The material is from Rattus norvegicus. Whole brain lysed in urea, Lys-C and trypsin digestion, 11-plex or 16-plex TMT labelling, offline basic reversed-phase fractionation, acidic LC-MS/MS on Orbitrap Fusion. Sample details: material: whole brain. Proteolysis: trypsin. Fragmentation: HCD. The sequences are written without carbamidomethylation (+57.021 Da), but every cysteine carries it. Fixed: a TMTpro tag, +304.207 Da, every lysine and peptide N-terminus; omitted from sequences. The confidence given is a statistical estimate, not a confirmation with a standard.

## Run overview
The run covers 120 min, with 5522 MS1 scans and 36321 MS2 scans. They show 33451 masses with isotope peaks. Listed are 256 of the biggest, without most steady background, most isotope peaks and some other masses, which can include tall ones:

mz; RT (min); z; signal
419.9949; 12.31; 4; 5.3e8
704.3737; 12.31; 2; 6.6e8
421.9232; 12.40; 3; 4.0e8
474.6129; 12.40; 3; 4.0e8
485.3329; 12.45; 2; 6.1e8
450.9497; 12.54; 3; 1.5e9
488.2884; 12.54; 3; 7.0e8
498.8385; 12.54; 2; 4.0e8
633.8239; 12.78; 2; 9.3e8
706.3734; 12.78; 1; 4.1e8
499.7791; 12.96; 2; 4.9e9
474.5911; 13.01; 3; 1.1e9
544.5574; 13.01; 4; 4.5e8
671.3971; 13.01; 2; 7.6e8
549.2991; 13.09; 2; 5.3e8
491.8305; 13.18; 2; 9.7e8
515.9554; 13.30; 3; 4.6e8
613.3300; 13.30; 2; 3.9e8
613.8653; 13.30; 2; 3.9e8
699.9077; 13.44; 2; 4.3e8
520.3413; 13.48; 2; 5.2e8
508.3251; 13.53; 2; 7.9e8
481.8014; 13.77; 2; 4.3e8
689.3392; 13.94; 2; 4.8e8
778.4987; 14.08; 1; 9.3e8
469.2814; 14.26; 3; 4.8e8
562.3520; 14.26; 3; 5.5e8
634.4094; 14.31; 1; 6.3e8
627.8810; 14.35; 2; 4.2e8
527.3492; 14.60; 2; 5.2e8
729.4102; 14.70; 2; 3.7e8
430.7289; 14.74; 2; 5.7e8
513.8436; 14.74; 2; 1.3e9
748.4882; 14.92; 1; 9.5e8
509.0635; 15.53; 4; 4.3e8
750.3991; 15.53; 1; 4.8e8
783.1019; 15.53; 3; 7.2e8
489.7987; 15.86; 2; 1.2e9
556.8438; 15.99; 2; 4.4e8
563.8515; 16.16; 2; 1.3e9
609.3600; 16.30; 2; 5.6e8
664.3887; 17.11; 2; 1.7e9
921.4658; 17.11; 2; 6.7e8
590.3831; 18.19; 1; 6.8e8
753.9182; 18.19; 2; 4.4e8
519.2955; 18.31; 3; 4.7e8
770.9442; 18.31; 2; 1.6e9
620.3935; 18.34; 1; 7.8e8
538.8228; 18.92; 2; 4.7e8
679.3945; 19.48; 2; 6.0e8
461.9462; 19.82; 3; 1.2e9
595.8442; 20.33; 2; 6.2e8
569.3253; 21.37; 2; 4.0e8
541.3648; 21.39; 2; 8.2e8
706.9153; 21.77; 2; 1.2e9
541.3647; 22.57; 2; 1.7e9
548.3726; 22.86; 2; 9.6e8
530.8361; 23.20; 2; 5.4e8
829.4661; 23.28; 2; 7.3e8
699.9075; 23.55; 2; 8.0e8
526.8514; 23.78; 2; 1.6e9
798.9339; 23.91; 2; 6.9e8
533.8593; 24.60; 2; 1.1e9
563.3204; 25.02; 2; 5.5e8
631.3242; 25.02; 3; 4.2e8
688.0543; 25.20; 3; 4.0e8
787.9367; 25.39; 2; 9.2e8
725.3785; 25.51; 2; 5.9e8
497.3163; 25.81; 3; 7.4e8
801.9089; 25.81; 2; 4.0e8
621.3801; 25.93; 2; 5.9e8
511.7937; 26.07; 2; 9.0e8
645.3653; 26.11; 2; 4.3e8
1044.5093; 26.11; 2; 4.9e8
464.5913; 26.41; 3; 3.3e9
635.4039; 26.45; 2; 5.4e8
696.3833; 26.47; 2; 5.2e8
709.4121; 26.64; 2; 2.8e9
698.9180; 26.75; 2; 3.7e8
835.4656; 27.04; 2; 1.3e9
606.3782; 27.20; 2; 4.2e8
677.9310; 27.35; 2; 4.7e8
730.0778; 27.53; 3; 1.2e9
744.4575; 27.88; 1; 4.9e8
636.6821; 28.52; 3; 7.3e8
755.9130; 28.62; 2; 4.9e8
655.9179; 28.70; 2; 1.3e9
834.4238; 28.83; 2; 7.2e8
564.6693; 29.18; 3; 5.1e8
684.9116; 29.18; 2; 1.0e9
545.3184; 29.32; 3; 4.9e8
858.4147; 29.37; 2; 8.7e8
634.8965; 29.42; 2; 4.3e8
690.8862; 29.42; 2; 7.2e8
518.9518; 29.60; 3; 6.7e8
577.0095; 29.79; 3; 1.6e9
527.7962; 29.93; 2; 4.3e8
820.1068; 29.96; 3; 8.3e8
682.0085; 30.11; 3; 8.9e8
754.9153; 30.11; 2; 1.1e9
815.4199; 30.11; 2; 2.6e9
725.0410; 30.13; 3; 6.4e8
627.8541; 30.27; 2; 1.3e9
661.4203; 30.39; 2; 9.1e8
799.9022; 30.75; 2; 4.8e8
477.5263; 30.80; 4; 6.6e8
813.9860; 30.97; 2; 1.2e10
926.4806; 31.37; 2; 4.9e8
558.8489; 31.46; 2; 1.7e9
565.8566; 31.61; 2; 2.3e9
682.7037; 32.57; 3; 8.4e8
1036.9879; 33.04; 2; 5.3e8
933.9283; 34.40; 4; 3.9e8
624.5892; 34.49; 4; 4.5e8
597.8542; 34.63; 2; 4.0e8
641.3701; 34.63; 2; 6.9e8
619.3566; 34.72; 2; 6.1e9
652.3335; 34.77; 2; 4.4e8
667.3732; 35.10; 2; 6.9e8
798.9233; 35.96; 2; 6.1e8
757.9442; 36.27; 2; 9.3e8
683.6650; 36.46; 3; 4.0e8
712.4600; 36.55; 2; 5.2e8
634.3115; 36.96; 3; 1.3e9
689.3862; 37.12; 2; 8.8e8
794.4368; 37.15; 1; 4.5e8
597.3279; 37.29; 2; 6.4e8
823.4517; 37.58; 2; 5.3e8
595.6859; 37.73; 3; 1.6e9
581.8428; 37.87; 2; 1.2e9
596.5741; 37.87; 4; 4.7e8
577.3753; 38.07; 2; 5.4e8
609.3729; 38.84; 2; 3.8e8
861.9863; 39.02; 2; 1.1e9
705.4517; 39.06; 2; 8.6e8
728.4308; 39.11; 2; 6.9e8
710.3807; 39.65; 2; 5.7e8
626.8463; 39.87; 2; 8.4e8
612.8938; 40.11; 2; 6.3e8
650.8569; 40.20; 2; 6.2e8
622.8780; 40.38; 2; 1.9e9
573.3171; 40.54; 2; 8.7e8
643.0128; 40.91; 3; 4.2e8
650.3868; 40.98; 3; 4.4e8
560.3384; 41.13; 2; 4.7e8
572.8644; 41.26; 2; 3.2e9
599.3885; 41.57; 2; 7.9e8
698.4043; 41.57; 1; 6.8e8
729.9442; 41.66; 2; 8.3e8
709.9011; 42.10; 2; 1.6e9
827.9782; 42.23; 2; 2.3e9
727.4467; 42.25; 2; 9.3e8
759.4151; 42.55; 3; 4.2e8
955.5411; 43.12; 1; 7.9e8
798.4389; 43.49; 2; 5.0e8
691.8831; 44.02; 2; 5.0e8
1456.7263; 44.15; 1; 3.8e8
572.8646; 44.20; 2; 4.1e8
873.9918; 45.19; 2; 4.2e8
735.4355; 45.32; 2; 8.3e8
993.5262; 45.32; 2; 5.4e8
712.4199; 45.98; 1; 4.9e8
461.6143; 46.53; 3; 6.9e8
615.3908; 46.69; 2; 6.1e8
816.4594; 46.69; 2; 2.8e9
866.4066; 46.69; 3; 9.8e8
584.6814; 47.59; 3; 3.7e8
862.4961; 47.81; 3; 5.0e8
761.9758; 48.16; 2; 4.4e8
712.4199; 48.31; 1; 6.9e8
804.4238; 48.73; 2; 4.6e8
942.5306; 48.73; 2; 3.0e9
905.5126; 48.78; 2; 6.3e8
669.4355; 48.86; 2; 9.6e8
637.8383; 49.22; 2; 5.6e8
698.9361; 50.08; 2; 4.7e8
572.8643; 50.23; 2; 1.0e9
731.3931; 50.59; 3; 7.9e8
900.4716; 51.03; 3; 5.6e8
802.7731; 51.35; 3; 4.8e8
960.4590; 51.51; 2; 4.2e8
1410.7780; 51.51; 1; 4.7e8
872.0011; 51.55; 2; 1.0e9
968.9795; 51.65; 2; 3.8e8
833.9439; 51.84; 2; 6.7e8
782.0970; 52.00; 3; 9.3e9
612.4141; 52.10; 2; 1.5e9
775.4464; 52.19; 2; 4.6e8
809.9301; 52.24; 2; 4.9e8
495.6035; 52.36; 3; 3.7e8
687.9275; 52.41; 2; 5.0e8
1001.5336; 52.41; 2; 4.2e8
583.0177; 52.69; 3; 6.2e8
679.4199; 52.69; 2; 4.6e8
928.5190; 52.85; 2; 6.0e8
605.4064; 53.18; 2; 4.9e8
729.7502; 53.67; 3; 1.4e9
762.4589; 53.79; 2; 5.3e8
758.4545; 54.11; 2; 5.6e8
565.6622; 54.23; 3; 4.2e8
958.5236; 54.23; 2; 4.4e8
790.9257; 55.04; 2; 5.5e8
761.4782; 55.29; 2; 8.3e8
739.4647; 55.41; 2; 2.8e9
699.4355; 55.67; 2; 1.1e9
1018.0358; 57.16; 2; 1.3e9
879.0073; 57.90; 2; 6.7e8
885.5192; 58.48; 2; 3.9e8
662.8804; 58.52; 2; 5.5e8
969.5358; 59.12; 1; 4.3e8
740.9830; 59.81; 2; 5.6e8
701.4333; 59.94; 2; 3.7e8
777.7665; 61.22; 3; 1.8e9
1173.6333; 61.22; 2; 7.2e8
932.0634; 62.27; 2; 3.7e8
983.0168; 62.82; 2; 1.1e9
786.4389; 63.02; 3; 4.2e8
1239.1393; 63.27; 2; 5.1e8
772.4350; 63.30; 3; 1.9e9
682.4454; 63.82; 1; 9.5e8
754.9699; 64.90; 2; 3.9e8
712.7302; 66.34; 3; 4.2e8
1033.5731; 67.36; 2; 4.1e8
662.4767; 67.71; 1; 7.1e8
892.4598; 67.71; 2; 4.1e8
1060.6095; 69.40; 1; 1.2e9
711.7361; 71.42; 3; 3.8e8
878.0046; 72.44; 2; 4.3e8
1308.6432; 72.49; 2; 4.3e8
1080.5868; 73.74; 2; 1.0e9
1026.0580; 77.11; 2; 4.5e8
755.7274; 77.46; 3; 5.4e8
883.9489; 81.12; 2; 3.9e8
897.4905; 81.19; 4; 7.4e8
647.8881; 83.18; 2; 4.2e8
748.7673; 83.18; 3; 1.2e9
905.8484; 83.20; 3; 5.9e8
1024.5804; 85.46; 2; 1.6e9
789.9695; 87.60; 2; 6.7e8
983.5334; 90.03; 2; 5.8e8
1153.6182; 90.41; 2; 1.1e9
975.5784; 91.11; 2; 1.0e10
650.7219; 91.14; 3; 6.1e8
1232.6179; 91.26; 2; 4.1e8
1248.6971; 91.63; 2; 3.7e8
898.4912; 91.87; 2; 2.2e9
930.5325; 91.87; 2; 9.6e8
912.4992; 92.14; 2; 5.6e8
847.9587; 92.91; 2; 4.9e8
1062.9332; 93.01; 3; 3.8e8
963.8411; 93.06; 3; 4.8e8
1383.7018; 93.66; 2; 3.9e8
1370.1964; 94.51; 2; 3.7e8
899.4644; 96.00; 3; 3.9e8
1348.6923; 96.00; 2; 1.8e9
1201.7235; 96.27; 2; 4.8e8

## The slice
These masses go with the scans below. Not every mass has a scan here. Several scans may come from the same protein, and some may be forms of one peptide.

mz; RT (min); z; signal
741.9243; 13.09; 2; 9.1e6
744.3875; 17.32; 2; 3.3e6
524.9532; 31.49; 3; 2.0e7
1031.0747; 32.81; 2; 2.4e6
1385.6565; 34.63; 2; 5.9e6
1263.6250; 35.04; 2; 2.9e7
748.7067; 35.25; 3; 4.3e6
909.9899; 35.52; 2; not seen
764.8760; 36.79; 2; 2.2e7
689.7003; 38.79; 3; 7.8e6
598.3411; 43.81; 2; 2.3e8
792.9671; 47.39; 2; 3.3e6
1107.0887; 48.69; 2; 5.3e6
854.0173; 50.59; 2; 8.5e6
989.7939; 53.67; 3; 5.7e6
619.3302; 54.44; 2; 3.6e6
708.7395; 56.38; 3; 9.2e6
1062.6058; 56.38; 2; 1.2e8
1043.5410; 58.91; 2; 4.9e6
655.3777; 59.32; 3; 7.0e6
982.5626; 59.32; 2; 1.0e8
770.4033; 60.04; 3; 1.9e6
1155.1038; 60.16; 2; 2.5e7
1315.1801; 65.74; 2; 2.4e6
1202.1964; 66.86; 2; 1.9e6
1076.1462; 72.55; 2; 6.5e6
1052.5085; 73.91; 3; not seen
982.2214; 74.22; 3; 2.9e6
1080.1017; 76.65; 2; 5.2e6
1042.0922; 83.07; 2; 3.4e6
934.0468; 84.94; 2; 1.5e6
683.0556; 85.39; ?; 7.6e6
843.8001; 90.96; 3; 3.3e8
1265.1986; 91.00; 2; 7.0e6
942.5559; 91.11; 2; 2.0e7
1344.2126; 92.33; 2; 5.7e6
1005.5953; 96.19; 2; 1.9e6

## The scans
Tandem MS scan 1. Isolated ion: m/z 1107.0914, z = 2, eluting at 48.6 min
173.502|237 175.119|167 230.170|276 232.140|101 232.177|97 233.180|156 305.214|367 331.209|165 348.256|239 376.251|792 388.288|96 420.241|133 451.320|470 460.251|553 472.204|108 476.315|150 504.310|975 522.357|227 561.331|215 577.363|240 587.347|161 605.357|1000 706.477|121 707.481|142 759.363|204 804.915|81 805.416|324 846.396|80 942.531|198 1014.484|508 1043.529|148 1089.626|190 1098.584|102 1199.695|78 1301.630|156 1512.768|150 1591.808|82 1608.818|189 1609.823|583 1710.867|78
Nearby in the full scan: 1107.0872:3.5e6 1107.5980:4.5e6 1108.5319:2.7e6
Explained peaks: y1 +R 175.119 | y2 +G 232.140 | y3 +V 331.209 | y4 +E 460.251 | y7 +PSD 759.363 | y8 +S 846.396 | y10 +PA 1014.484 | y13 +SSL 1301.630 | y16 +PPI 1608.818 | y16 2+ 804.915 | b1 +A 376.251 | b2 +Q 504.310 | b3 +T 605.357 | b9 1199.695 | y16-NH3 1591.808 | b3-H2O 587.347 | a1 348.256 | a2 476.315 | a3 577.363 | precursor-NH3 2+ 1098.584 | whole tag 305.214
Ranking:
  AQTPPISSLPASPSDEVGR - 0.99
Source protein: HECT and RLD domain containing E3 ubiquitin protein ligase family member 1 (Herc1, A0A0G2JTT6)

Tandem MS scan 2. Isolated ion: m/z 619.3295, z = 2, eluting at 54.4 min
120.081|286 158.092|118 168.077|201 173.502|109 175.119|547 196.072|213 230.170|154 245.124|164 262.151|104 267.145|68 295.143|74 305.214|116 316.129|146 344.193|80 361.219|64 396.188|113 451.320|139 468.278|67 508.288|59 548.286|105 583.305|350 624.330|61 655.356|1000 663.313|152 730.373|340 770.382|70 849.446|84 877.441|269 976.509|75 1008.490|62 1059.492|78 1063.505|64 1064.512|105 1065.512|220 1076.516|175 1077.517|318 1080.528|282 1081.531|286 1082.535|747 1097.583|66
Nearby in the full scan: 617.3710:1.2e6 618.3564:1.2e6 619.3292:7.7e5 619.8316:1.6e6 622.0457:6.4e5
Explained peaks: y1 +R 175.119 | y2 +S 262.151 | y3 +V 361.219 | y4 +F 508.288 | y5 +F 655.356 | y6 +D 770.382 | b1 +Y 468.278 | b2 +D 583.305 | b3 +F 730.373 | b4 +F 877.441 | b5 +V 976.509 | y1-NH3 158.092 | y2-NH3 245.124 | y3-NH3 344.193 | a4 849.446 | FF internal 295.143 | immonium F 120.081 | whole tag 305.214
Ranking:
  YDFFVSR - 0.99
Source protein: EFR3 homolog A (Efr3a, A0ABK0LXL3)

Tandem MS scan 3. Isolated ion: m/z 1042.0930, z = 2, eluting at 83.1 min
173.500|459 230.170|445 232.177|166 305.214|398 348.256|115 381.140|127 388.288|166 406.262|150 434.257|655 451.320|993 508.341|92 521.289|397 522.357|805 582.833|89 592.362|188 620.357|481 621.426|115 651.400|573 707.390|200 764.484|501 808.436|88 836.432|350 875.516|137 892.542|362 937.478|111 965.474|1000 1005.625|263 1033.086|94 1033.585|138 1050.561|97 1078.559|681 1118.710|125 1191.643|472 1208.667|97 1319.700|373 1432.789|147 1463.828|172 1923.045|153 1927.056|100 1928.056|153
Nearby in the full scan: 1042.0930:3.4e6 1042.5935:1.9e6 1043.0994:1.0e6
Explained peaks: y1 +K 451.320 | y2 +A 522.357 | y3 +E 651.400 | y4 +L 764.484 | y5 +Q 892.542 | y6 +L 1005.625 | y7 +L 1118.710 | y10 +SEE 1463.828 | b1 +E 434.257 | b2 +S 521.289 | b3 +V 620.357 | b4 +S 707.390 | b5 +E 836.432 | b6 +E 965.474 | b7 +L 1078.559 | b8 +L 1191.643 | b9 +Q 1319.700 | b10 +L 1432.789 | y5-NH3 875.516 | a1 406.262 | a3 592.362 | a5 808.436 | a6 937.478 | a7 1050.561 | precursor-H2O 2+ 1033.086 | precursor-NH3 2+ 1033.585 | whole tag 305.214
Ranking:
  ESVSEELLQLEAK - 0.99
Source protein: Exostosin-like 3 (Extl3, F7F308)

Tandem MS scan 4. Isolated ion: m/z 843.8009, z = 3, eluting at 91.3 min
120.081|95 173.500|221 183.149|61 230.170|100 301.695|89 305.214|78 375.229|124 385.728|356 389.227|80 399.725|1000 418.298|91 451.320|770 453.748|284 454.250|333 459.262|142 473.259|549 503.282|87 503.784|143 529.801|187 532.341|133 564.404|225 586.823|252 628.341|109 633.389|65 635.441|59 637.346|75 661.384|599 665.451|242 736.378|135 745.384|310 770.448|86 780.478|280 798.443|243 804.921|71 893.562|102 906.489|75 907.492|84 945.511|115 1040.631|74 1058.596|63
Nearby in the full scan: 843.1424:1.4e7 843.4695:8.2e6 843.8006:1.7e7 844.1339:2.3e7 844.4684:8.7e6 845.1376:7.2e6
Explained peaks: y1 +K 451.320 | y2 +I 564.404 | y3 +T 665.451 | y4 +D 780.478 | y5 +L 893.562 | y6 +F 1040.631 | b1 +L 418.298 | b2 +N 532.341 | b3 +E 661.384 | b4 +H 798.443 | b4 2+ 399.725 | b5 +F 945.511 | b5 2+ 473.259 | b6 +L 1058.596 | b6 2+ 529.801 | b7 2+ +N 586.823 | b8 2+ +T 637.346 | b10 2+ +TD 745.384 | b8-H2O 2+ 628.341 | b10-H2O 2+ 736.378 | a3 633.389 | a4 770.448 | immonium F 120.081 | whole tag 305.214
Ranking:
  LNEHFLNTTDFLDTIK - 0.99
Source protein: Isocitrate dehydrogenase [NADP], mitochondrial (Idh2, P56574)

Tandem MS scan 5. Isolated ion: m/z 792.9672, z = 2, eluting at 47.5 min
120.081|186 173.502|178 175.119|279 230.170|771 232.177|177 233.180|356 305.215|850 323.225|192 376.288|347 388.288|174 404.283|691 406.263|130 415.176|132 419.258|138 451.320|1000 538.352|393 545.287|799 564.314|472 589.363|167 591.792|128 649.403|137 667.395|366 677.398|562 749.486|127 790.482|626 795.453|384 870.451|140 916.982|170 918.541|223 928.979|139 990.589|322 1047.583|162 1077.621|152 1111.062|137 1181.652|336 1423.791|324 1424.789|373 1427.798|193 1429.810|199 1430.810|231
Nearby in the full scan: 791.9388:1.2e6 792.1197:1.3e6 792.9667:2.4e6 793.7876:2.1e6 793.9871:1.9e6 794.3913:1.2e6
Explained peaks: y1 +K 451.320 | y2 +S 538.352 | y3 +E 667.395 | y4 +Q 795.453 | y7 +CLI 1181.652 | b1 +V 404.283 | b2 +C 564.314 | b3 +L 677.398 | b4 +I 790.482 | b5 +Q 918.541 | b6 +E 1047.583 | a1 376.288 | a3 649.403 | whole tag 305.215
Ranking:
  VCLIQESK - 0.99
Source protein: Splicing factor, arginine/serine-rich 14 (Predicted) (Sugp2, A6KA71)

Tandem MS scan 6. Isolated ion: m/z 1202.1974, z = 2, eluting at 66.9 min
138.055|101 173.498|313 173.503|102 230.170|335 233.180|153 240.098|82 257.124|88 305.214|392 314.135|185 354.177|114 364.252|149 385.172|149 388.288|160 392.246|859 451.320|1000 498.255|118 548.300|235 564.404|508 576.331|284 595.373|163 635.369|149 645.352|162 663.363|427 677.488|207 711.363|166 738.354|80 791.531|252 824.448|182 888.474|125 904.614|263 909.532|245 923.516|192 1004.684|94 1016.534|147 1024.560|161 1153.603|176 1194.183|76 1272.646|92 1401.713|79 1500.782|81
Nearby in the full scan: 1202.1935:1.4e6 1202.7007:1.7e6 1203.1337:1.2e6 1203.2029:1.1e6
Explained peaks: y1 +K 451.320 | y2 +L 564.404 | y3 +I 677.488 | y4 +N 791.531 | y5 +L 904.614 | b1 +S 392.246 | b3 +PS 576.331 | b4 +S 663.363 | b6 +PQ 888.474 | b7 +Q 1016.534 | b9 +QQ 1272.646 | b4-H2O 645.352 | a1 364.252 | a4 635.369 | QQ internal 257.124 | PQQ internal 354.177 | PQQQQQ internal 738.354 | whole tag 305.214
Ranking:
  SPSSPQQQQQVLNILK - 0.99
Source protein: Histone lysine acetyltransferase CREBBP (Crebbp, Q6JHU9)

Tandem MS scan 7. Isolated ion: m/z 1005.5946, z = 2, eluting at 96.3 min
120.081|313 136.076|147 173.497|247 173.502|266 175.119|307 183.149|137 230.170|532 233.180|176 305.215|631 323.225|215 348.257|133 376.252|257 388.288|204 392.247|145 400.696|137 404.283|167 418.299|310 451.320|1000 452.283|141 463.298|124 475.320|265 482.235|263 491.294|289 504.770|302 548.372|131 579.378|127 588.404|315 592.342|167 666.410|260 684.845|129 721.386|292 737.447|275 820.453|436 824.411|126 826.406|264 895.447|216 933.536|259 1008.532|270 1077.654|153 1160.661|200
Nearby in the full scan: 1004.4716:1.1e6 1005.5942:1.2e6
Explained peaks: y1 +K 451.320 | y2 +Q 579.378 | y3 +S 666.410 | y4 +A 737.447 | y7 +LNI 1077.654 | b1 +W 491.294 | b2 +T 592.342 | b3 +E 721.386 | b4 +V 820.453 | b5 +L 933.536 | b7 +LN 1160.661 | a1 463.298 | whole tag 305.215
Ranking:
  WTEVLLNIASQK - 0.99
Source protein: HECT and RLD domain containing E3 ubiquitin protein ligase family member 1 (Herc1, A0A0G2JTT6)

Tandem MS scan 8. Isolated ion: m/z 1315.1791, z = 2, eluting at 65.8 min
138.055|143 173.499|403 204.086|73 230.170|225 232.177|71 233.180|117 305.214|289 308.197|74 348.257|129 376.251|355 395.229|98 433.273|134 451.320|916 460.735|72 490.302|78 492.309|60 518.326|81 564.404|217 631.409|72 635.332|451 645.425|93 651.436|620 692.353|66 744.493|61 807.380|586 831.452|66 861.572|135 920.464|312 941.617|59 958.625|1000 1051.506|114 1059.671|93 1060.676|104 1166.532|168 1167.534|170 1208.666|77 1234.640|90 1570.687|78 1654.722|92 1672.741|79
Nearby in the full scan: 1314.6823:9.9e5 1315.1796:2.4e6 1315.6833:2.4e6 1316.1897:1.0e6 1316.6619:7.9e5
Explained peaks: y1 +K 451.320 | y2 +I 564.404 | y3 +S 651.436 | y5 +PI 861.572 | y6 +P 958.625 | y7 +T 1059.671 | b1 +A 376.251 | b2 +G 433.273 | b4 +SD 635.332 | b5 +G 692.353 | b6 +D 807.380 | b7 +I 920.464 | b8 +M 1051.506 | b9 +D 1166.532 | b13 1570.687 | a1 348.257 | a3 492.309 | PPI internal 308.197 | PPIS internal 395.229 | whole tag 305.214 | y7 isotope 1060.676 | b9 isotope 1167.534
Ranking:
  AGSDGDIMDSSTETPPISIK - 0.99
Source protein: Capping protein regulator and myosin 1 linker 2 (Carmil2, A0A8I6AF10)

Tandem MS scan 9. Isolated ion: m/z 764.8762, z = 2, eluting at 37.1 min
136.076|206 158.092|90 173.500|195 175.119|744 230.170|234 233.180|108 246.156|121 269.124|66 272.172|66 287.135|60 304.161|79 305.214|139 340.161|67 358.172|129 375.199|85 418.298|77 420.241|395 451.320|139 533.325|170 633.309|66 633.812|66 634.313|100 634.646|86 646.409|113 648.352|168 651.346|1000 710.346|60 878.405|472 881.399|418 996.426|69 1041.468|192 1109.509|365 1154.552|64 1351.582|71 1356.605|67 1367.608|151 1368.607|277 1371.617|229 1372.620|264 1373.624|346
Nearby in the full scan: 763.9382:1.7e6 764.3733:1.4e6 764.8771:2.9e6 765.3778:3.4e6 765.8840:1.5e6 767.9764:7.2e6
Explained peaks: y1 +R 175.119 | y2 +E 304.161 | y3 +A 375.199 | y5 +YL 651.346 | y7 +DD 881.399 | y8 +D 996.426 | y9 +I 1109.509 | b1 +D 420.241 | b2 +I 533.325 | b3 +D 648.352 | b5 +DD 878.405 | b6 +Y 1041.468 | b7 +L 1154.552 | y1-NH3 158.092 | y2-NH3 287.135 | y3-NH3 358.172 | y5-NH3 634.313 | immonium Y 136.076 | whole tag 305.214
Ranking:
  DIDDDYLAER - 0.99
Source protein: TBC1 domain containing kinase (Tbck, A0ABK0M685)

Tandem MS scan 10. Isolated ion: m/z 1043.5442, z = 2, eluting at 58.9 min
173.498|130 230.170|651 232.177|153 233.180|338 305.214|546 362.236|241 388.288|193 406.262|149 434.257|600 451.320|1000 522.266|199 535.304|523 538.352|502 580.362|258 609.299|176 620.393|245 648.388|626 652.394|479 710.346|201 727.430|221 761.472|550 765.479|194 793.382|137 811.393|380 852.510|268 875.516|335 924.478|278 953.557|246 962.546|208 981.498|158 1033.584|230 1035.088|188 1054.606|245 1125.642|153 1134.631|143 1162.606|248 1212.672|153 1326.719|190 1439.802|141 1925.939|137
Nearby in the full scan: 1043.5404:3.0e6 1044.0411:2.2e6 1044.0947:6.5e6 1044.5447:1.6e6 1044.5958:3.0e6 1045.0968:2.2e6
Explained peaks: y1 +K 451.320 | y2 +E 580.362 | y3 +F 727.430 | y8 1162.606 | b1 +G 362.236 | b2 +C 522.266 | b3 +S 609.299 | b4 +T 710.346 | b5 +T 811.393 | b6 +L 924.478 | b7 +G 981.498 | b5-H2O 793.382 | whole tag 305.214
Ranking:
  GCSTTLGGSSFFEK - 0.99
Source protein: Transforming growth factor beta-1-induced transcript 1 protein (Tgfb1i1, Q99PD6)
Likely also present: ETLLNSATTSLNSK/2 at m/z 1044.09, with b2 535.304 | y2 538.352 | b3 648.388 | y3 652.394 | b4 761.472 | y4 765.479 | y5 852.510 | b5 875.516 | y6 953.557 | b6 962.546 | b7 1033.584 | y7 1054.606 | y8 1125.642 | b8 1134.631 | y9 1212.672 | y10 1326.719 | y11 1439.802

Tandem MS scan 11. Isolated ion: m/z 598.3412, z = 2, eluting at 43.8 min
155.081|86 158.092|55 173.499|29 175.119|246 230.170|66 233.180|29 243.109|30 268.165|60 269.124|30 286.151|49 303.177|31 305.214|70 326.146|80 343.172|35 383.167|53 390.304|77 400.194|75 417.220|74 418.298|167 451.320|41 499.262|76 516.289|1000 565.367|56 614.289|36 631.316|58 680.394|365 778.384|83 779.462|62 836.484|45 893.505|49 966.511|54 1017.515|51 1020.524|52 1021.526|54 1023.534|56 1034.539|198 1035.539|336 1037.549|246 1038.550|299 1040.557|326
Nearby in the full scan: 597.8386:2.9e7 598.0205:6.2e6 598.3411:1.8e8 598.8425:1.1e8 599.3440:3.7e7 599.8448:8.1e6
Explained peaks: y1 +R 175.119 | y2 +Q 303.177 | y4 +GG 417.220 | y5 +V 516.289 | y6 +D 631.316 | y7 +F 778.384 | b1 +L 418.298 | b2 +F 565.367 | b3 +D 680.394 | b4 +V 779.462 | b5 +G 836.484 | b6 +G 893.505 | y1-NH3 158.092 | y2-NH3 286.151 | y3-NH3 343.172 | y4-NH3 400.194 | y5-NH3 499.262 | y6-NH3 614.289 | a1 390.304 | GGQ internal 243.109 | whole tag 305.214
Ranking:
  LFDVGGQR - 0.99
Source protein: Guanine nucleotide-binding protein G(o) subunit alpha (Gnao1, P59215)

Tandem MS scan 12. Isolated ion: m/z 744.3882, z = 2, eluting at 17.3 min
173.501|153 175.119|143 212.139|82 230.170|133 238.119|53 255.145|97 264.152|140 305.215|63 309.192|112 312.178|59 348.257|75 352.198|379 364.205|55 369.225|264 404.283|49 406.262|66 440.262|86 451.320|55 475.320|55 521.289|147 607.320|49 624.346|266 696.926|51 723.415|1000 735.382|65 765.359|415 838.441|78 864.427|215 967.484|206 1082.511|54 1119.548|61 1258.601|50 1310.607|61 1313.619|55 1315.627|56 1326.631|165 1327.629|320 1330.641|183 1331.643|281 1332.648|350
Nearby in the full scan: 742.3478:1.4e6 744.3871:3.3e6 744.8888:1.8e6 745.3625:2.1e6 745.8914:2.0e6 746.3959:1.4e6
Explained peaks: y1 +R 175.119 | y3 +PP 369.225 | y4 +A 440.262 | y5 2+ +S 264.152 | y6 +P 624.346 | y7 +V 723.415 | y8 +D 838.441 | y9 +E 967.484 | y10 +D 1082.511 | b1 +T 406.262 | b2 +D 521.289 | b4 +ED 765.359 | b5 +V 864.427 | b8 +PSA 1119.548 | y2-NH3 255.145 | y3-NH3 352.198 | y6-NH3 607.320 | precursor-H2O 2+ 735.382 | whole tag 305.215
Ranking:
  TDEDVPSAPPR - 0.99
Source protein: Receptor-type tyrosine-protein phosphatase S (Ptprs, Q64605)

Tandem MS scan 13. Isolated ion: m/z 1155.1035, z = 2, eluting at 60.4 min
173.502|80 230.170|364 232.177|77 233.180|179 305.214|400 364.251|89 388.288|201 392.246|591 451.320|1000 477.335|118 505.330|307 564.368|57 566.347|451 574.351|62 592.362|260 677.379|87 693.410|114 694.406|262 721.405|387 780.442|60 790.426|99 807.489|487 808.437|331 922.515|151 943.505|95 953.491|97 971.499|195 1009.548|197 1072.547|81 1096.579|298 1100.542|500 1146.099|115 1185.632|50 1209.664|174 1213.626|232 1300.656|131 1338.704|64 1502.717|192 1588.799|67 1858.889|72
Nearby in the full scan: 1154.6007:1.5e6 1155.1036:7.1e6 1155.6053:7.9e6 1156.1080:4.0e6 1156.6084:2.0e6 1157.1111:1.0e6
Explained peaks: y1 +K 451.320 | y2 +D 566.347 | y3 +Q 694.406 | y4 +L 807.489 | y5 +D 922.515 | y6 +S 1009.548 | y7 +S 1096.579 | y8 +L 1209.664 | y9 +E 1338.704 | y11 +SY 1588.799 | b1 +S 392.246 | b2 +L 505.330 | b3 +S 592.362 | b4 +E 721.405 | b5 +S 808.437 | b6 +Y 971.499 | b7 +E 1100.542 | b8 +L 1213.626 | b9 +S 1300.656 | b11 +SD 1502.717 | b14 +LQD 1858.889 | y3-NH3 677.379 | b3-H2O 574.351 | b5-H2O 790.426 | b6-H2O 953.491 | a1 364.251 | a2 477.335 | a3 564.368 | a4 693.410 | a5 780.442 | a6 943.505 | a7 1072.547 | a8 1185.632 | precursor-H2O 2+ 1146.099 | whole tag 305.214
Ranking:
  SLSESYELSSDLQDK - 0.99
Source protein: IQ motif and SEC7 domain-containing protein 1 (Iqsec1, A0A0G2JUG7)

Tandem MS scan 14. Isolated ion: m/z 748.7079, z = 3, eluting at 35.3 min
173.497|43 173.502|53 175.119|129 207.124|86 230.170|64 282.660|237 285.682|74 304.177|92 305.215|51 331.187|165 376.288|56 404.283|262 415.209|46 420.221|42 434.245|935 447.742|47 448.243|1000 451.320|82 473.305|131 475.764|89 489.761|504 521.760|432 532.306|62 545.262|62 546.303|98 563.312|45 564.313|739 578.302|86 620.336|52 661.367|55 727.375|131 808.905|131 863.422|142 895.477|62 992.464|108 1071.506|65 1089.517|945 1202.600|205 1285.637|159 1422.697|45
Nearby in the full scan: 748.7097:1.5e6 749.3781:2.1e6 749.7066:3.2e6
Explained peaks: y1 +R 175.119 | y4 +SSA 420.221 | y6 +SL 620.336 | y9 +DGA 863.422 | y10 +E 992.464 | y11 +P 1089.517 | y11 2+ 545.262 | y12 +L 1202.600 | b1 +V 404.283 | b2 +C 564.313 | b3 +P 661.367 | b5 +PH 895.477 | b5 2+ 448.243 | b6 2+ +M[Oxidation] 521.760 | b7 2+ +L 578.302 | y11-H2O 1071.506 | y13-CH4SO 1285.637 | y14-CH4SO 1422.697 | b2-H2O 546.303 | a1 376.288 | precursor-CH4SO 3+ 727.375 | whole tag 305.215
Ranking:
  VCPPHM[Oxidation]LPEDGASLSSAR - 0.99
Source protein: Mitochondrial fission factor (Mff, A0A0G2K2M2)

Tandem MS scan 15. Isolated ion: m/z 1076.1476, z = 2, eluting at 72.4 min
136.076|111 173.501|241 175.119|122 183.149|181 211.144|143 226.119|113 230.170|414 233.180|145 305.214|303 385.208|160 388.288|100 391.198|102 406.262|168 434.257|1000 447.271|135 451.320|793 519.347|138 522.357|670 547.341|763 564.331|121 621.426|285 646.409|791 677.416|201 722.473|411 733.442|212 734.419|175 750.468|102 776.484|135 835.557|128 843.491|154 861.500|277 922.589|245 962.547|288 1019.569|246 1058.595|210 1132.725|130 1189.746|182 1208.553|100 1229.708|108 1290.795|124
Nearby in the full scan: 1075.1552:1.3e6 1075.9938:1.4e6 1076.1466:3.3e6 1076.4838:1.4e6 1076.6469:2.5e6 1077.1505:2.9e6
Explained peaks: y1 +K 451.320 | y2 +A 522.357 | y3 +V 621.426 | y4 +T 722.473 | y5 +L 835.557 | y6 +S 922.589 | y8 +PI 1132.725 | y9 +G 1189.746 | y10 +T 1290.795 | b1 +E 434.257 | b2 +I 547.341 | b3 +V 646.409 | b4 +S 733.442 | b5 +Q 861.500 | b6 +T 962.547 | b7 +G 1019.569 | b9 +PI 1229.708 | b5-H2O 843.491 | a1 406.262 | a2 519.347 | PI-CO internal 183.149 | PI internal 211.144 | whole tag 305.214
Ranking:
  EIVSQTGPISLTVAK - 0.99
Source protein: Segment polarity protein dishevelled homolog DVL-1 (Dvl1, Q9WVB9)

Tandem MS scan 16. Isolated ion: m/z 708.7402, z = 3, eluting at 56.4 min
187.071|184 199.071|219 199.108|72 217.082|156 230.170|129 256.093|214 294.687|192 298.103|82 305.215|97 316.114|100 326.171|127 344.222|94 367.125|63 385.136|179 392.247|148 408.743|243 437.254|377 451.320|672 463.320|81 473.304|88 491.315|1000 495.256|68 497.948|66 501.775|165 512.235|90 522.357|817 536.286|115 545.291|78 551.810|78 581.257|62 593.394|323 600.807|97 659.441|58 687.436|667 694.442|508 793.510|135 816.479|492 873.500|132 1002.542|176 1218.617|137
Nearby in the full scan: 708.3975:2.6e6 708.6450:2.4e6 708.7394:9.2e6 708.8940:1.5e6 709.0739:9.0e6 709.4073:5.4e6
Explained peaks: y1 +K 451.320 | y2 +A 522.357 | y3 +A 593.394 | y4 +T 694.442 | y5 +V 793.510 | b1 +S 392.247 | b2 +V 491.315 | b4 +PV 687.436 | b5 +E 816.479 | b6 +G 873.500 | b7 +E 1002.542 | b9 +SE 1218.617 | b2-H2O 473.304 | a2 463.320 | a4 659.441 | EG internal 187.071 | ES-H2O internal 199.071 | ES internal 217.082 | EGE-H2O internal 298.103 | EGE internal 316.114 | PVE internal 326.171 | PVEGE internal 512.235 | whole tag 305.215
Ranking:
  SVPVEGESELVTAAK - 0.99
Source protein: General vesicular transport factor p115 (Uso1, P41542)

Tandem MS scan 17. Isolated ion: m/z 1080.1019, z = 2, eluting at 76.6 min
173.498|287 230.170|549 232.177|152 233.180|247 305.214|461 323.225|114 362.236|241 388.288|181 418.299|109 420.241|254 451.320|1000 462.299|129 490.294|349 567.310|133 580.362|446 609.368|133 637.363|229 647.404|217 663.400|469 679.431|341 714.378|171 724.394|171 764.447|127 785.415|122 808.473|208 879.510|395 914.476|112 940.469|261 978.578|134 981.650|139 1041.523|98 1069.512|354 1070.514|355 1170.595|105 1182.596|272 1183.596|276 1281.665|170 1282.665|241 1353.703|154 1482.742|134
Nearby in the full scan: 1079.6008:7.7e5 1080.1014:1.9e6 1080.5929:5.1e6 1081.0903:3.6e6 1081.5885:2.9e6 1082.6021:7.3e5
Explained peaks: y1 +K 451.320 | y3 +PD 663.400 | y4 +T 764.447 | b1 +D 420.241 | b2 +F 567.310 | b3 +F 714.378 | b4 +A 785.415 | b6 +QQ 1041.523 | b8 +QL 1282.665 | whole tag 305.214
Ranking:
  DFFAQQQLLTPDK - 0.99
Source protein: Cytosolic iron-sulfur assembly component 3 (Ciao3, Q5BK18)
Likely also present: GQFSTDELVAEVEK/2 at m/z 1080.59, with b2 490.294 | y2 580.362 | b3 637.363 | y3 679.431 | b4 724.394 | y4 808.473 | y5 879.510 | b6 940.469 | y6 978.578 | b7 1069.512 | b8 1182.596 | b9 1281.665

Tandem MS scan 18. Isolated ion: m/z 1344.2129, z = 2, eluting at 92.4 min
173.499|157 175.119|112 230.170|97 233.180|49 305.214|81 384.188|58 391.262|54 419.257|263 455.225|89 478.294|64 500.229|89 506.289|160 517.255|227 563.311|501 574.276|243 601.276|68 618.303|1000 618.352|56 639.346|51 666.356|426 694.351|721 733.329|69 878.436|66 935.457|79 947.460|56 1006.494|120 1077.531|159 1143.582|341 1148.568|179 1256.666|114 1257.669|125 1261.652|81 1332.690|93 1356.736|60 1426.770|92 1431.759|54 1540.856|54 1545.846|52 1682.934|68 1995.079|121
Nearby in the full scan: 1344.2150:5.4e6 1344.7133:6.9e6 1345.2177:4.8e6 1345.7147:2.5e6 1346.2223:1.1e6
Explained peaks: y1 +R 175.119 | y4 +PMN 517.255 | y5 +T 618.303 | y6 +D 733.329 | y8 +TL 947.460 | y10 +PV 1143.582 | y11 +L 1256.666 | y13 +AV 1426.770 | b1 +N 419.257 | b2 +S 506.289 | b3 +G 563.311 | b4 +M 694.351 | b6 +PS 878.436 | b7 +G 935.457 | b8 +A 1006.494 | b9 +A 1077.531 | b10 +A 1148.568 | b11 +I 1261.652 | b12 +A 1332.690 | b13 +V 1431.759 | y4-NH3 500.229 | y5-NH3 601.276 | a1 391.262 | a2 478.294 | a4 666.356 | PSGAA internal 384.188 | PSGAAA internal 455.225 | whole tag 305.214 | y11 isotope 1257.669
Ranking:
  NSGMPSGAAAIAVLPVTLDTPMNR - 0.99
Source protein: Dihydropteridine reductase (Qdpr, P11348)

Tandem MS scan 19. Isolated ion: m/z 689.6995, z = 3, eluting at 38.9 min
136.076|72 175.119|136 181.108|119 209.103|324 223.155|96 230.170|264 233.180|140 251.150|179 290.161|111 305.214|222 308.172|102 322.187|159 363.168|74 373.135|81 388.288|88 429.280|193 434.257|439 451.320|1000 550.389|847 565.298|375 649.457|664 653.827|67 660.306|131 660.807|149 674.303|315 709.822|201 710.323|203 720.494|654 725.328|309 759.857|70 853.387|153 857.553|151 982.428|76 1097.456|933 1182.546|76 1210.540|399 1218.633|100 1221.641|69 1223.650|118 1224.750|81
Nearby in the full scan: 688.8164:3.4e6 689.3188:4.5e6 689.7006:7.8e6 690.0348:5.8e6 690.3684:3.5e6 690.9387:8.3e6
Explained peaks: y1 +K 451.320 | y2 +V 550.389 | y3 +V 649.457 | y4 +A 720.494 | y5 +H 857.553 | y5 2+ 429.280 | b1 +E 434.257 | b2 +M 565.298 | b3 +C 725.328 | b4 +Q 853.387 | b5 +E 982.428 | b6 +D 1097.456 | b7 +L 1210.540 | b8 2+ +H 674.303 | b9 2+ +A 709.822 | a7 1182.546 | HA-CO internal 181.108 | HA internal 209.103 | LH-CO internal 223.155 | LH internal 251.150 | HAV internal 308.172 | LHA internal 322.187 | QED internal 373.135 | whole tag 305.214 | b9 2+ isotope 710.323
Ranking:
  EMCQEDLHAVVK - 0.99
Source protein: Glycosyltransferase 1 domain-containing protein 1 (Glt1d1, D3ZUX2)

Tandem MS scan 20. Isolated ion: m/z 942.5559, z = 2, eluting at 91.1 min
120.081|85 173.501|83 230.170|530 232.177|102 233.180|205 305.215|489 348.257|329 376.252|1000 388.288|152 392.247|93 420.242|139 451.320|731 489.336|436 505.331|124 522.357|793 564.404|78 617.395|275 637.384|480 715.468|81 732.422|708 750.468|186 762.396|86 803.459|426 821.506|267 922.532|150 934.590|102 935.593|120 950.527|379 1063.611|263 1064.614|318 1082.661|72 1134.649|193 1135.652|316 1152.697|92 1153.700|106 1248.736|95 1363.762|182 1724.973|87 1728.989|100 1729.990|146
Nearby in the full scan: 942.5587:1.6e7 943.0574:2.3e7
Explained peaks: y1 +K 451.320 | y2 +A 522.357 | y3 +D 637.384 | y4 +I 750.468 | y5 +A 821.506 | y6 +L 934.590 | y8 +AF 1152.697 | b1 +A 376.252 | b2 +L 489.336 | b3 +Q 617.395 | b4 +D 732.422 | b5 +A 803.459 | b6 +F 950.527 | b7 +L 1063.611 | b8 +A 1134.649 | y2-NH3 505.331 | a1 348.257 | a6 922.532 | immonium F 120.081 | whole tag 305.215 | y6 isotope 935.593 | b7 isotope 1064.614 | y8 isotope 1153.700
Ranking:
  ALQDAFLAIDAK - 0.99
Source protein: Protein phosphatase 1G (Ppm1g, F1LNI5)

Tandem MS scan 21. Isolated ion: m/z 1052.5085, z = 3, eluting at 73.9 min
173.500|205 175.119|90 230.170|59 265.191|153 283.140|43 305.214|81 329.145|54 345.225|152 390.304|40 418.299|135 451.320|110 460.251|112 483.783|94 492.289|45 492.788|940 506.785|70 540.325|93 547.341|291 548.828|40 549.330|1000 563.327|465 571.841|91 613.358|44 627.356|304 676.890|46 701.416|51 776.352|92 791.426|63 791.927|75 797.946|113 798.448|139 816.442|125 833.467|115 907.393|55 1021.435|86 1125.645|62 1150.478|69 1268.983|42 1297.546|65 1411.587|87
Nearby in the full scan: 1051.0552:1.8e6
Explained peaks: y1 +R 175.119 | y3 +AV 345.225 | y4 +D 460.251 | y7 +SND 776.352 | y8 +M 907.393 | y9 +N 1021.435 | y10 +E 1150.478 | y11 +F 1297.546 | y12 +N 1411.587 | b1 +I 418.299 | b2 +E 547.341 | b4 +PG 701.416 | b5 +D 816.442 | b8-CH4SO 1125.645 | a1 390.304 | VND internal 329.145 | whole tag 305.214
Ranking:
  IEPGDM[Oxidation]LLQVNDVNFENMSNDDAVR - 0.90
Source protein: Segment polarity protein dishevelled homolog DVL-1 (Dvl1, Q9WVB9)

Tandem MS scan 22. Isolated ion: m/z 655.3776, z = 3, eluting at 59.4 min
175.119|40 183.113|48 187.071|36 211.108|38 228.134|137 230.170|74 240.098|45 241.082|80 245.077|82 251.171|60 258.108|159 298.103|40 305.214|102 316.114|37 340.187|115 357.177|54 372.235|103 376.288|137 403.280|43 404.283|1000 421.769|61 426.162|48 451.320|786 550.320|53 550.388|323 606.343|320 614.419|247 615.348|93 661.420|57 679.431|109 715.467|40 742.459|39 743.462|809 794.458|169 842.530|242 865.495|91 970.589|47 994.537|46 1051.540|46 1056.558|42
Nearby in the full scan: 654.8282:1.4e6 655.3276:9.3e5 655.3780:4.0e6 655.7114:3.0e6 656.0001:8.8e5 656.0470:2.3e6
Explained peaks: y1 +K 451.320 | y2 +V 550.388 | y3 +E 679.431 | y4 +D 794.458 | y5 +A 865.495 | y6 +E 994.537 | b1 +V 404.283 | b3 +PL 614.419 | b4 +E 743.462 | b5 +V 842.530 | b6 +Q 970.589 | y3-H2O 661.420 | a1 376.288 | a4 715.467 | AD internal 187.071 | VQ internal 228.134 | QE-H2O internal 240.098 | DE internal 245.077 | QE internal 258.108 | EAD-H2O internal 298.103 | EAD internal 316.114 | PLE internal 340.187 | EVQ internal 357.177 | whole tag 305.214
Ranking:
  VPLEVQEADEVK - 0.99
Source protein: Valine--tRNA ligase (Vars1, Q04462)

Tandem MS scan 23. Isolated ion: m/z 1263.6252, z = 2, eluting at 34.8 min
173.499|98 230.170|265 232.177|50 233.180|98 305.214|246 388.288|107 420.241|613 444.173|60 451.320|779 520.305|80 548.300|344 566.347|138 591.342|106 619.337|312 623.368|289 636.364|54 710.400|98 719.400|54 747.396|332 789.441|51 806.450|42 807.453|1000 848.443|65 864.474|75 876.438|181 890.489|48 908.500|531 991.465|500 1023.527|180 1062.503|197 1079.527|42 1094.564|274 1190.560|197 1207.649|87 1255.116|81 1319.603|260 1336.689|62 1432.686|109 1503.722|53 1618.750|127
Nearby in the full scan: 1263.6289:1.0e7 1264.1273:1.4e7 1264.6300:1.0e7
Explained peaks: y1 +K 451.320 | y2 +D 566.347 | y3 +G 623.368 | y4 +S 710.400 | y5 +P 807.453 | y6 +T 908.500 | y7 +D 1023.527 | y8 +A 1094.564 | y9 +I 1207.649 | y10 +E 1336.689 | b1 +D 420.241 | b2 +Q 548.300 | b3 +A 619.337 | b4 +Q 747.396 | b5 +E 876.438 | b6 +D 991.465 | b7 +A 1062.503 | b8 +Q 1190.560 | b9 +E 1319.603 | b10 +I 1432.686 | b11 +A 1503.722 | b12 +D 1618.750 | y5-H2O 789.441 | y6-H2O 890.489 | a2 520.305 | a3 591.342 | a4 719.400 | a5 848.443 | precursor-NH3 2+ 1255.116 | AQED internal 444.173 | whole tag 305.214
Ranking:
  DQAQEDAQEIADTPSGDK - 0.99
Source protein: a variant or close relative of Annexin A6 (Anxa6, P48037)

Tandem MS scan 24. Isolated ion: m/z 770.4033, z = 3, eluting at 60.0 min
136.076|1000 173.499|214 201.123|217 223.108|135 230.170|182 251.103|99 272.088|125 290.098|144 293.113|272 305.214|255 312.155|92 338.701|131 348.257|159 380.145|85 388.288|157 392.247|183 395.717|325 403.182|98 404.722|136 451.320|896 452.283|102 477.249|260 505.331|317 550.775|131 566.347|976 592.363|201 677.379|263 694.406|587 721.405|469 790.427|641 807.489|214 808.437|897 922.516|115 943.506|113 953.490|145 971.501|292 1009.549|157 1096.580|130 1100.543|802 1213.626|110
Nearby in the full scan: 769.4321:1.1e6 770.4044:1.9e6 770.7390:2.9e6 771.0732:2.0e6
The same neutral mass as scan 13, at another charge and at about the same time. Recurring here: scan 13's b8, y1, y2, y3, y4, y5, y6 and y7.
Explained peaks: y1 +K 451.320 | y2 +D 566.347 | y3 +Q 694.406 | y4 +L 807.489 | y5 +D 922.516 | y6 +S 1009.549 | y7 +S 1096.580 | b1 +S 392.247 | b2 +L 505.331 | b3 +S 592.363 | b4 +E 721.405 | b5 +S 808.437 | b6 +Y 971.501 | b7 +E 1100.543 | b8 +L 1213.626 | y3-NH3 677.379 | y3-H2O 2+ 338.701 | b5-H2O 790.427 | b6-H2O 953.490 | a6 943.506 | LS internal 201.123 | SY-CO internal 223.108 | SY internal 251.103 | SSD-H2O internal 272.088 | SSD internal 290.098 | YE internal 293.113 | ESY internal 380.145 | LSSD internal 403.182 | immonium Y 136.076 | whole tag 305.214
Ranking:
  SLSESYELSSDLQDK - 0.99
Source protein: IQ motif and SEC7 domain-containing protein 1 (Iqsec1, A0A0G2JUG7)

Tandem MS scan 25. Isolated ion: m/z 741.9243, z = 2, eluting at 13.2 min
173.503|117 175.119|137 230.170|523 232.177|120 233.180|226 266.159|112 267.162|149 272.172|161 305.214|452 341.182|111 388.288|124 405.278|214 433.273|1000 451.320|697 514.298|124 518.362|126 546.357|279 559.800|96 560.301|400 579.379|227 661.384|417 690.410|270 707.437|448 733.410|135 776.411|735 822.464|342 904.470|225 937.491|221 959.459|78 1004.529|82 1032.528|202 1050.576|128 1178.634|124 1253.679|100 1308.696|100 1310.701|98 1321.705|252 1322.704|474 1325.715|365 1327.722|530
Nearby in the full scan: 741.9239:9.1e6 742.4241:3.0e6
Explained peaks: y1 +K 451.320 | y2 +Q 579.379 | y3 +Q 707.437 | y4 +D 822.464 | y5 +D 937.491 | y6 +I 1050.576 | b1 +Q 433.273 | b2 +I 546.357 | b3 +D 661.384 | b4 +D 776.411 | b5 +Q 904.470 | b6 +Q 1032.528 | y3-NH3 690.410 | a1 405.278 | a2 518.362 | a6 1004.529 | precursor-NH3 2+ 733.410 | whole tag 305.214
Ranking:
  QIDDQQK - 0.99
Source protein: Tousled-like kinase 1 (Tlk1, A0A096MJL4)

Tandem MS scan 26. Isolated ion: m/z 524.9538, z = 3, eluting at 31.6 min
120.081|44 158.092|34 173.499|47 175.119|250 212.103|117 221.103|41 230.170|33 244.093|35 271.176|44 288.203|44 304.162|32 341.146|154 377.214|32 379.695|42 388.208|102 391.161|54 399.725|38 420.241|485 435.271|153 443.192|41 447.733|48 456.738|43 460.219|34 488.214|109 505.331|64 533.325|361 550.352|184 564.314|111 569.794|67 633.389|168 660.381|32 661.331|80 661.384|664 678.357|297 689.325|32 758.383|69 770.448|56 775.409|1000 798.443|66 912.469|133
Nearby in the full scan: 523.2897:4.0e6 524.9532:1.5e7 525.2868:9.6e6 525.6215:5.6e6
Explained peaks: y1 +R 175.119 | y2 +I 288.203 | y3 +F 435.271 | y4 +E 564.314 | y5 +N 678.357 | y6 +P 775.409 | y6 2+ 388.208 | y7 +H 912.469 | y7 2+ 456.738 | b1 +D 420.241 | b2 +L 533.325 | b3 +Q 661.384 | b4 +H 798.443 | b4 2+ 399.725 | b7 2+ +PNE 569.794 | y1-NH3 158.092 | y2-NH3 271.176 | y5-NH3 661.331 | y6-NH3 758.383 | y6-NH3 2+ 379.695 | y7-H2O 2+ 447.733 | a2 505.331 | a3 633.389 | a4 770.448 | PN internal 212.103 | NE internal 244.093 | PNE internal 341.146 | NEF internal 391.161 | PNEF internal 488.214 | immonium F 120.081
Ranking:
  DLQHPNEFIR - 0.99
Source protein: Coatomer subunit beta (Copb1, P23514)

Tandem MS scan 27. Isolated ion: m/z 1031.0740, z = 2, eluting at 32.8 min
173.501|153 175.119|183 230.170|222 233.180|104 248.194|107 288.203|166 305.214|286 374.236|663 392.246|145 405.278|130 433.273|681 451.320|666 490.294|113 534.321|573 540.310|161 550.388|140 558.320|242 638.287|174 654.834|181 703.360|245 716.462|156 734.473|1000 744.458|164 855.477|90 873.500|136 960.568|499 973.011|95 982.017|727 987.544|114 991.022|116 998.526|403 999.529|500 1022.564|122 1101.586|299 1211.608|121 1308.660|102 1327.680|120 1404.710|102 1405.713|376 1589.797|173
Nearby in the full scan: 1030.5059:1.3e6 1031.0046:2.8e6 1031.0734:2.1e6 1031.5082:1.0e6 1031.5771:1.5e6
Explained peaks: y1 +K 451.320 | y2 +V 550.388 | y4 +PS 734.473 | y6 +PE 960.568 | b1 +Q 433.273 | b2 +T 534.321 | b4 +PI 744.458 | b5 +E 873.500 | b6 +N 987.544 | b7 +N 1101.586 | b9 +PE 1327.680 | y4-H2O 716.462 | a1 405.278 | precursor-NH3 2+ 1022.564 | whole tag 305.214
Ranking:
  QTPIENNPEPSVK - 0.99
Source protein: Ankyrin repeat and sterile alpha motif domain-containing protein 1B (Anks1b, P0C6S7)

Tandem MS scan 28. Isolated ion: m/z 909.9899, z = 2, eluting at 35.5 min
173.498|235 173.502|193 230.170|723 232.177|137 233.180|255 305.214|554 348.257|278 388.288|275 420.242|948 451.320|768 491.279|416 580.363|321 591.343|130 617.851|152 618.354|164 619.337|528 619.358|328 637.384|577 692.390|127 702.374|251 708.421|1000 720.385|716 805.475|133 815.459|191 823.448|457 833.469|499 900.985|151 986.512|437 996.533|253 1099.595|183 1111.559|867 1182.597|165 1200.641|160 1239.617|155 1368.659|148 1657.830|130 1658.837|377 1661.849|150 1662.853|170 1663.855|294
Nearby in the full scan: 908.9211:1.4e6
Explained peaks: y1 +K 451.320 | y2 +E 580.363 | y3 +G 637.384 | y4 +A 708.421 | y5 +D 823.448 | y6 +Y 986.512 | y7 +L 1099.595 | y8 +T 1200.641 | b1 +D 420.242 | b2 +A 491.279 | b3 +Q 619.337 | b4 +T 720.385 | b5 +L 833.469 | b6 +Y 996.533 | b7 +D 1111.559 | b8 +A 1182.597 | b9 +G 1239.617 | b10 +E 1368.659 | b4-H2O 702.374 | b5-H2O 815.459 | a3 591.343 | a4 692.390 | a5 805.475 | precursor-H2O 2+ 900.985 | whole tag 305.214
Ranking:
  DAQTLYDAGEK - 0.99
Source protein: Annexin A3 (Anxa3, P14669)

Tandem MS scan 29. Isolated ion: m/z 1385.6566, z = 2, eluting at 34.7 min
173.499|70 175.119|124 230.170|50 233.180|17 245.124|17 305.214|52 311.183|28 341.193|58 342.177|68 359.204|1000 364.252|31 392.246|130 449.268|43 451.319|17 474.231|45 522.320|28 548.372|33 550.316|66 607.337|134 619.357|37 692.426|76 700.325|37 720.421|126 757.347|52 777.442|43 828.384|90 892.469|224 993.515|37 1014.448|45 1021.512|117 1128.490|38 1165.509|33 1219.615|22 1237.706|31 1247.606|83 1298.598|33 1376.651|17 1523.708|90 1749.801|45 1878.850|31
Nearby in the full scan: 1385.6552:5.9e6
Explained peaks: y1 +R 175.119 | y3 +PS 359.204 | y4 +D 474.231 | y6 +PE 700.325 | y7 +G 757.347 | y8 +A 828.384 | y10 +GE 1014.448 | y11 +N 1128.490 | y13 +GL 1298.598 | y15 +PQ 1523.708 | y17 +PE 1749.801 | y18 +E 1878.850 | b1 +S 392.246 | b2 +G 449.268 | b3 +T 550.316 | b4 +G 607.337 | b5 +I 720.421 | b6 +G 777.442 | b7 +D 892.469 | b8 +E 1021.512 | b10 +PE 1247.606 | y2-NH3 245.124 | y3-H2O 341.193 | y3-NH3 342.177 | a1 364.252 | a3 522.320 | a5 692.426 | a8 993.515 | a10 1219.615 | precursor-H2O 2+ 1376.651 | whole tag 305.214
Ranking:
  SGTGIGDEPEPQGLNGEAGPEDPSR - 0.99
Source protein: Protein phosphatase 1G (Ppm1g, F1LNI5)

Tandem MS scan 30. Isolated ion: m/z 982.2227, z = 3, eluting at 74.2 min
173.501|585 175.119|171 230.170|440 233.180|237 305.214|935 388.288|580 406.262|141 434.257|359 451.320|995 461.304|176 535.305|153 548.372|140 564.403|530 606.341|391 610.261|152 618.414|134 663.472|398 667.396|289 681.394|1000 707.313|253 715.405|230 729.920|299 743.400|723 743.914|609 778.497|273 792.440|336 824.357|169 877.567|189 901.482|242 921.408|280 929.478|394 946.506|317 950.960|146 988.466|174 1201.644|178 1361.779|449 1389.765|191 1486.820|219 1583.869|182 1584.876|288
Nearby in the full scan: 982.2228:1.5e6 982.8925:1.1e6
Explained peaks: y1 +K 451.320 | y2 +L 564.403 | y3 +V 663.472 | y4 +D 778.497 | y5 +V 877.567 | y9 1389.765 | y10 +P 1486.820 | y10 2+ 743.914 | y11 +P 1583.869 | y11 2+ 792.440 | b1 +E 434.257 | b2 +T 535.305 | b3 +A 606.341 | b4 +H 743.400 | b5 +W 929.478 | b6 +K 1361.779 | b6 2+ 681.394 | b7 2+ +P 729.920 | a1 406.262 | a4 715.405 | a5 901.482 | PPWND internal 610.261 | PPPWND internal 707.313 | whole tag 305.214 | y11 isotope 1584.876
Ranking:
  ETAHWKPPPWNDVDVLK - 0.99
Source protein: NADH dehydrogenase [ubiquinone] iron-sulfur protein 2, mitochondrial (Ndufs2, Q641Y2)

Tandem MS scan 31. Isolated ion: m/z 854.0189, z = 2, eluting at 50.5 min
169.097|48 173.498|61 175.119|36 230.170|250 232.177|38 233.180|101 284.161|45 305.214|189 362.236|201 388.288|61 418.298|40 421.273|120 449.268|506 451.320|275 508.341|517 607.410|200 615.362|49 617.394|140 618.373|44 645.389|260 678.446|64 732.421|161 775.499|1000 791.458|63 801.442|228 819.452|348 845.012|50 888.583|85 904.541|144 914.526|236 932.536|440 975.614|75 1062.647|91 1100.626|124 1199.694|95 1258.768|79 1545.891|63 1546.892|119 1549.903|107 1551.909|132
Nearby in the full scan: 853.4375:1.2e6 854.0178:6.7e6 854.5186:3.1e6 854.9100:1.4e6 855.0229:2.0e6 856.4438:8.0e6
Explained peaks: y1 +K 451.320 | y2 +G 508.341 | y3 +V 607.410 | y4 +A 678.446 | y5 +P 775.499 | y6 +L 888.583 | y7 +S 975.614 | y8 +S 1062.647 | y10 +PV 1258.768 | b1 +G 362.236 | b2 +S 449.268 | b4 +PV 645.389 | b5 +S 732.421 | b6 +S 819.452 | b7 +L 932.536 | b9 +PA 1100.626 | b10 +V 1199.694 | b6-H2O 801.442 | b7-H2O 914.526 | a2 421.273 | a4 617.394 | a6 791.458 | a7 904.541 | precursor-H2O 2+ 845.012 | PA internal 169.097 | SPV internal 284.161 | whole tag 305.214
Ranking:
  GSPVSSLPAVGK - 0.99
Source protein: AT-rich interaction domain 1B (Arid1b, A0ABK0M6J6)

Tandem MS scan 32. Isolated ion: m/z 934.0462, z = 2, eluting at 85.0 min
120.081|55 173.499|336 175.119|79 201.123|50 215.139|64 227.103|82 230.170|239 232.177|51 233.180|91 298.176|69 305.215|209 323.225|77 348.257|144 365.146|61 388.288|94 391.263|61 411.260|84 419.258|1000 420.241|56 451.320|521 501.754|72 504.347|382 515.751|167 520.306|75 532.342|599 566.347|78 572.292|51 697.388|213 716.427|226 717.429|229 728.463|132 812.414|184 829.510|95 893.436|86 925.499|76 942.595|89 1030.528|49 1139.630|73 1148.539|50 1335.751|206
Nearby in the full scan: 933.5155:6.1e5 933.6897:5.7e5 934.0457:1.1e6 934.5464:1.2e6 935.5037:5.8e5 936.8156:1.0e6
Explained peaks: y1 +K 451.320 | y2 +D 566.347 | y3 +M 697.388 | y4 +D 812.414 | y5 +I 925.499 | y7 +TL 1139.630 | y9 +PV 1335.751 | b1 +N 419.258 | b2 +I 532.342 | b4 +PV 728.463 | b5 +T 829.510 | b6 +L 942.595 | a1 391.263 | a2 504.347 | VT internal 201.123 | TL internal 215.139 | PVT internal 298.176 | IPVT internal 411.260 | whole tag 305.215
Ranking:
  NIPVTLIDMDK - 0.99
Source protein: Ganglioside-induced differentiation-associated-protein 2 (Gdap2, Q66H63)

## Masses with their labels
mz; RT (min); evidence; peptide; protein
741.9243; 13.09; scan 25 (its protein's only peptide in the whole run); QIDDQQK; Tlk1 (rests on one peptide)
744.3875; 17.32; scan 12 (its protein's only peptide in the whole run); TDEDVPSAPPR; Ptprs (rests on one peptide)
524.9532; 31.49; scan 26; DLQHPNEFIR; Copb1
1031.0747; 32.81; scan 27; QTPIENNPEPSVK; Anks1b
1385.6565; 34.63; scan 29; SGTGIGDEPEPQGLNGEAGPEDPSR; Ppm1g
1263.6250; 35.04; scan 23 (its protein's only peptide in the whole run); DQAQEDAQEIADTPSGDK; a variant or close relative of Anxa6 (rests on one peptide)
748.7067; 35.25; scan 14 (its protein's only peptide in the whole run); VCPPHM[Oxidation]LPEDGASLSSAR; Mff (rests on one peptide)
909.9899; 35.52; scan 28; DAQTLYDAGEK; Anxa3
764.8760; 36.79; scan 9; DIDDDYLAER; Tbck
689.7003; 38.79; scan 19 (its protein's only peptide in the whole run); EMCQEDLHAVVK; Glt1d1 (rests on one peptide)
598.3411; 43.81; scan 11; LFDVGGQR; Gnao1
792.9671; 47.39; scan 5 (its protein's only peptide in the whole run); VCLIQESK; Sugp2 (rests on one peptide)
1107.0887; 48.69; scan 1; AQTPPISSLPASPSDEVGR; Herc1
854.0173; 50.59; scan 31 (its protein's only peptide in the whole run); GSPVSSLPAVGK; Arid1b (rests on one peptide)
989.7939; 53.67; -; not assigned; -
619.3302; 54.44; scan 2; YDFFVSR; Efr3a
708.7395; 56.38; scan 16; SVPVEGESELVTAAK; Uso1
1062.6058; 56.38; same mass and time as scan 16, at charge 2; SVPVEGESELVTAAK; Uso1
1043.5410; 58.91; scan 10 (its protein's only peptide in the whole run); GCSTTLGGSSFFEK; Tgfb1i1 (rests on one peptide)
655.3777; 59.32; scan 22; VPLEVQEADEVK; Vars1
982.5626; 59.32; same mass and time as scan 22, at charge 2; VPLEVQEADEVK; Vars1
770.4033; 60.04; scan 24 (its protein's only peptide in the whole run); SLSESYELSSDLQDK; Iqsec1 (rests on one peptide)
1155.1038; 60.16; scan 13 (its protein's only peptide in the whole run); SLSESYELSSDLQDK; Iqsec1 (rests on one peptide)
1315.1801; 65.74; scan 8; AGSDGDIMDSSTETPPISIK; Carmil2
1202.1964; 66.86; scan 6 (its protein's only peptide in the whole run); SPSSPQQQQQVLNILK; Crebbp (rests on one peptide)
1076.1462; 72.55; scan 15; EIVSQTGPISLTVAK; Dvl1
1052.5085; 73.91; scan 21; IEPGDM[Oxidation]LLQVNDVNFENMSNDDAVR; Dvl1
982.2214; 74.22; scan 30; ETAHWKPPPWNDVDVLK; Ndufs2
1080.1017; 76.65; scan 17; DFFAQQQLLTPDK; Ciao3
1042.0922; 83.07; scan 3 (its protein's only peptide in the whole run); ESVSEELLQLEAK; Extl3 (rests on one peptide)
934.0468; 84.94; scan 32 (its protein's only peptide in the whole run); NIPVTLIDMDK; Gdap2 (rests on one peptide)
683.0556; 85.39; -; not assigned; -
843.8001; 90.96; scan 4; LNEHFLNTTDFLDTIK; Idh2
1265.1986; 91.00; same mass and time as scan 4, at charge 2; LNEHFLNTTDFLDTIK; Idh2
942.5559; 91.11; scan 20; ALQDAFLAIDAK; Ppm1g
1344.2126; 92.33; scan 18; NSGMPSGAAAIAVLPVTLDTPMNR; Qdpr
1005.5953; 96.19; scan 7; WTEVLLNIASQK; Herc1

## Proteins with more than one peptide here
- Scans 1 and 7: 2 peptides of HECT and RLD domain containing E3 ubiquitin protein ligase family member 1 (Herc1, A0A0G2JTT6). These scans cover residues 1927-1938 and 2697-2715 of its 4869 residues.
- Scans 15 and 21: 2 peptides of Segment polarity protein dishevelled homolog DVL-1 (Dvl1, Q9WVB9). These scans cover residues 295-319 and 323-337 of its 695 residues.
- Scans 20 and 29: 2 peptides of Protein phosphatase 1G (Ppm1g, F1LNI5). These scans cover residues 93-104 and 173-197 of its 542 residues.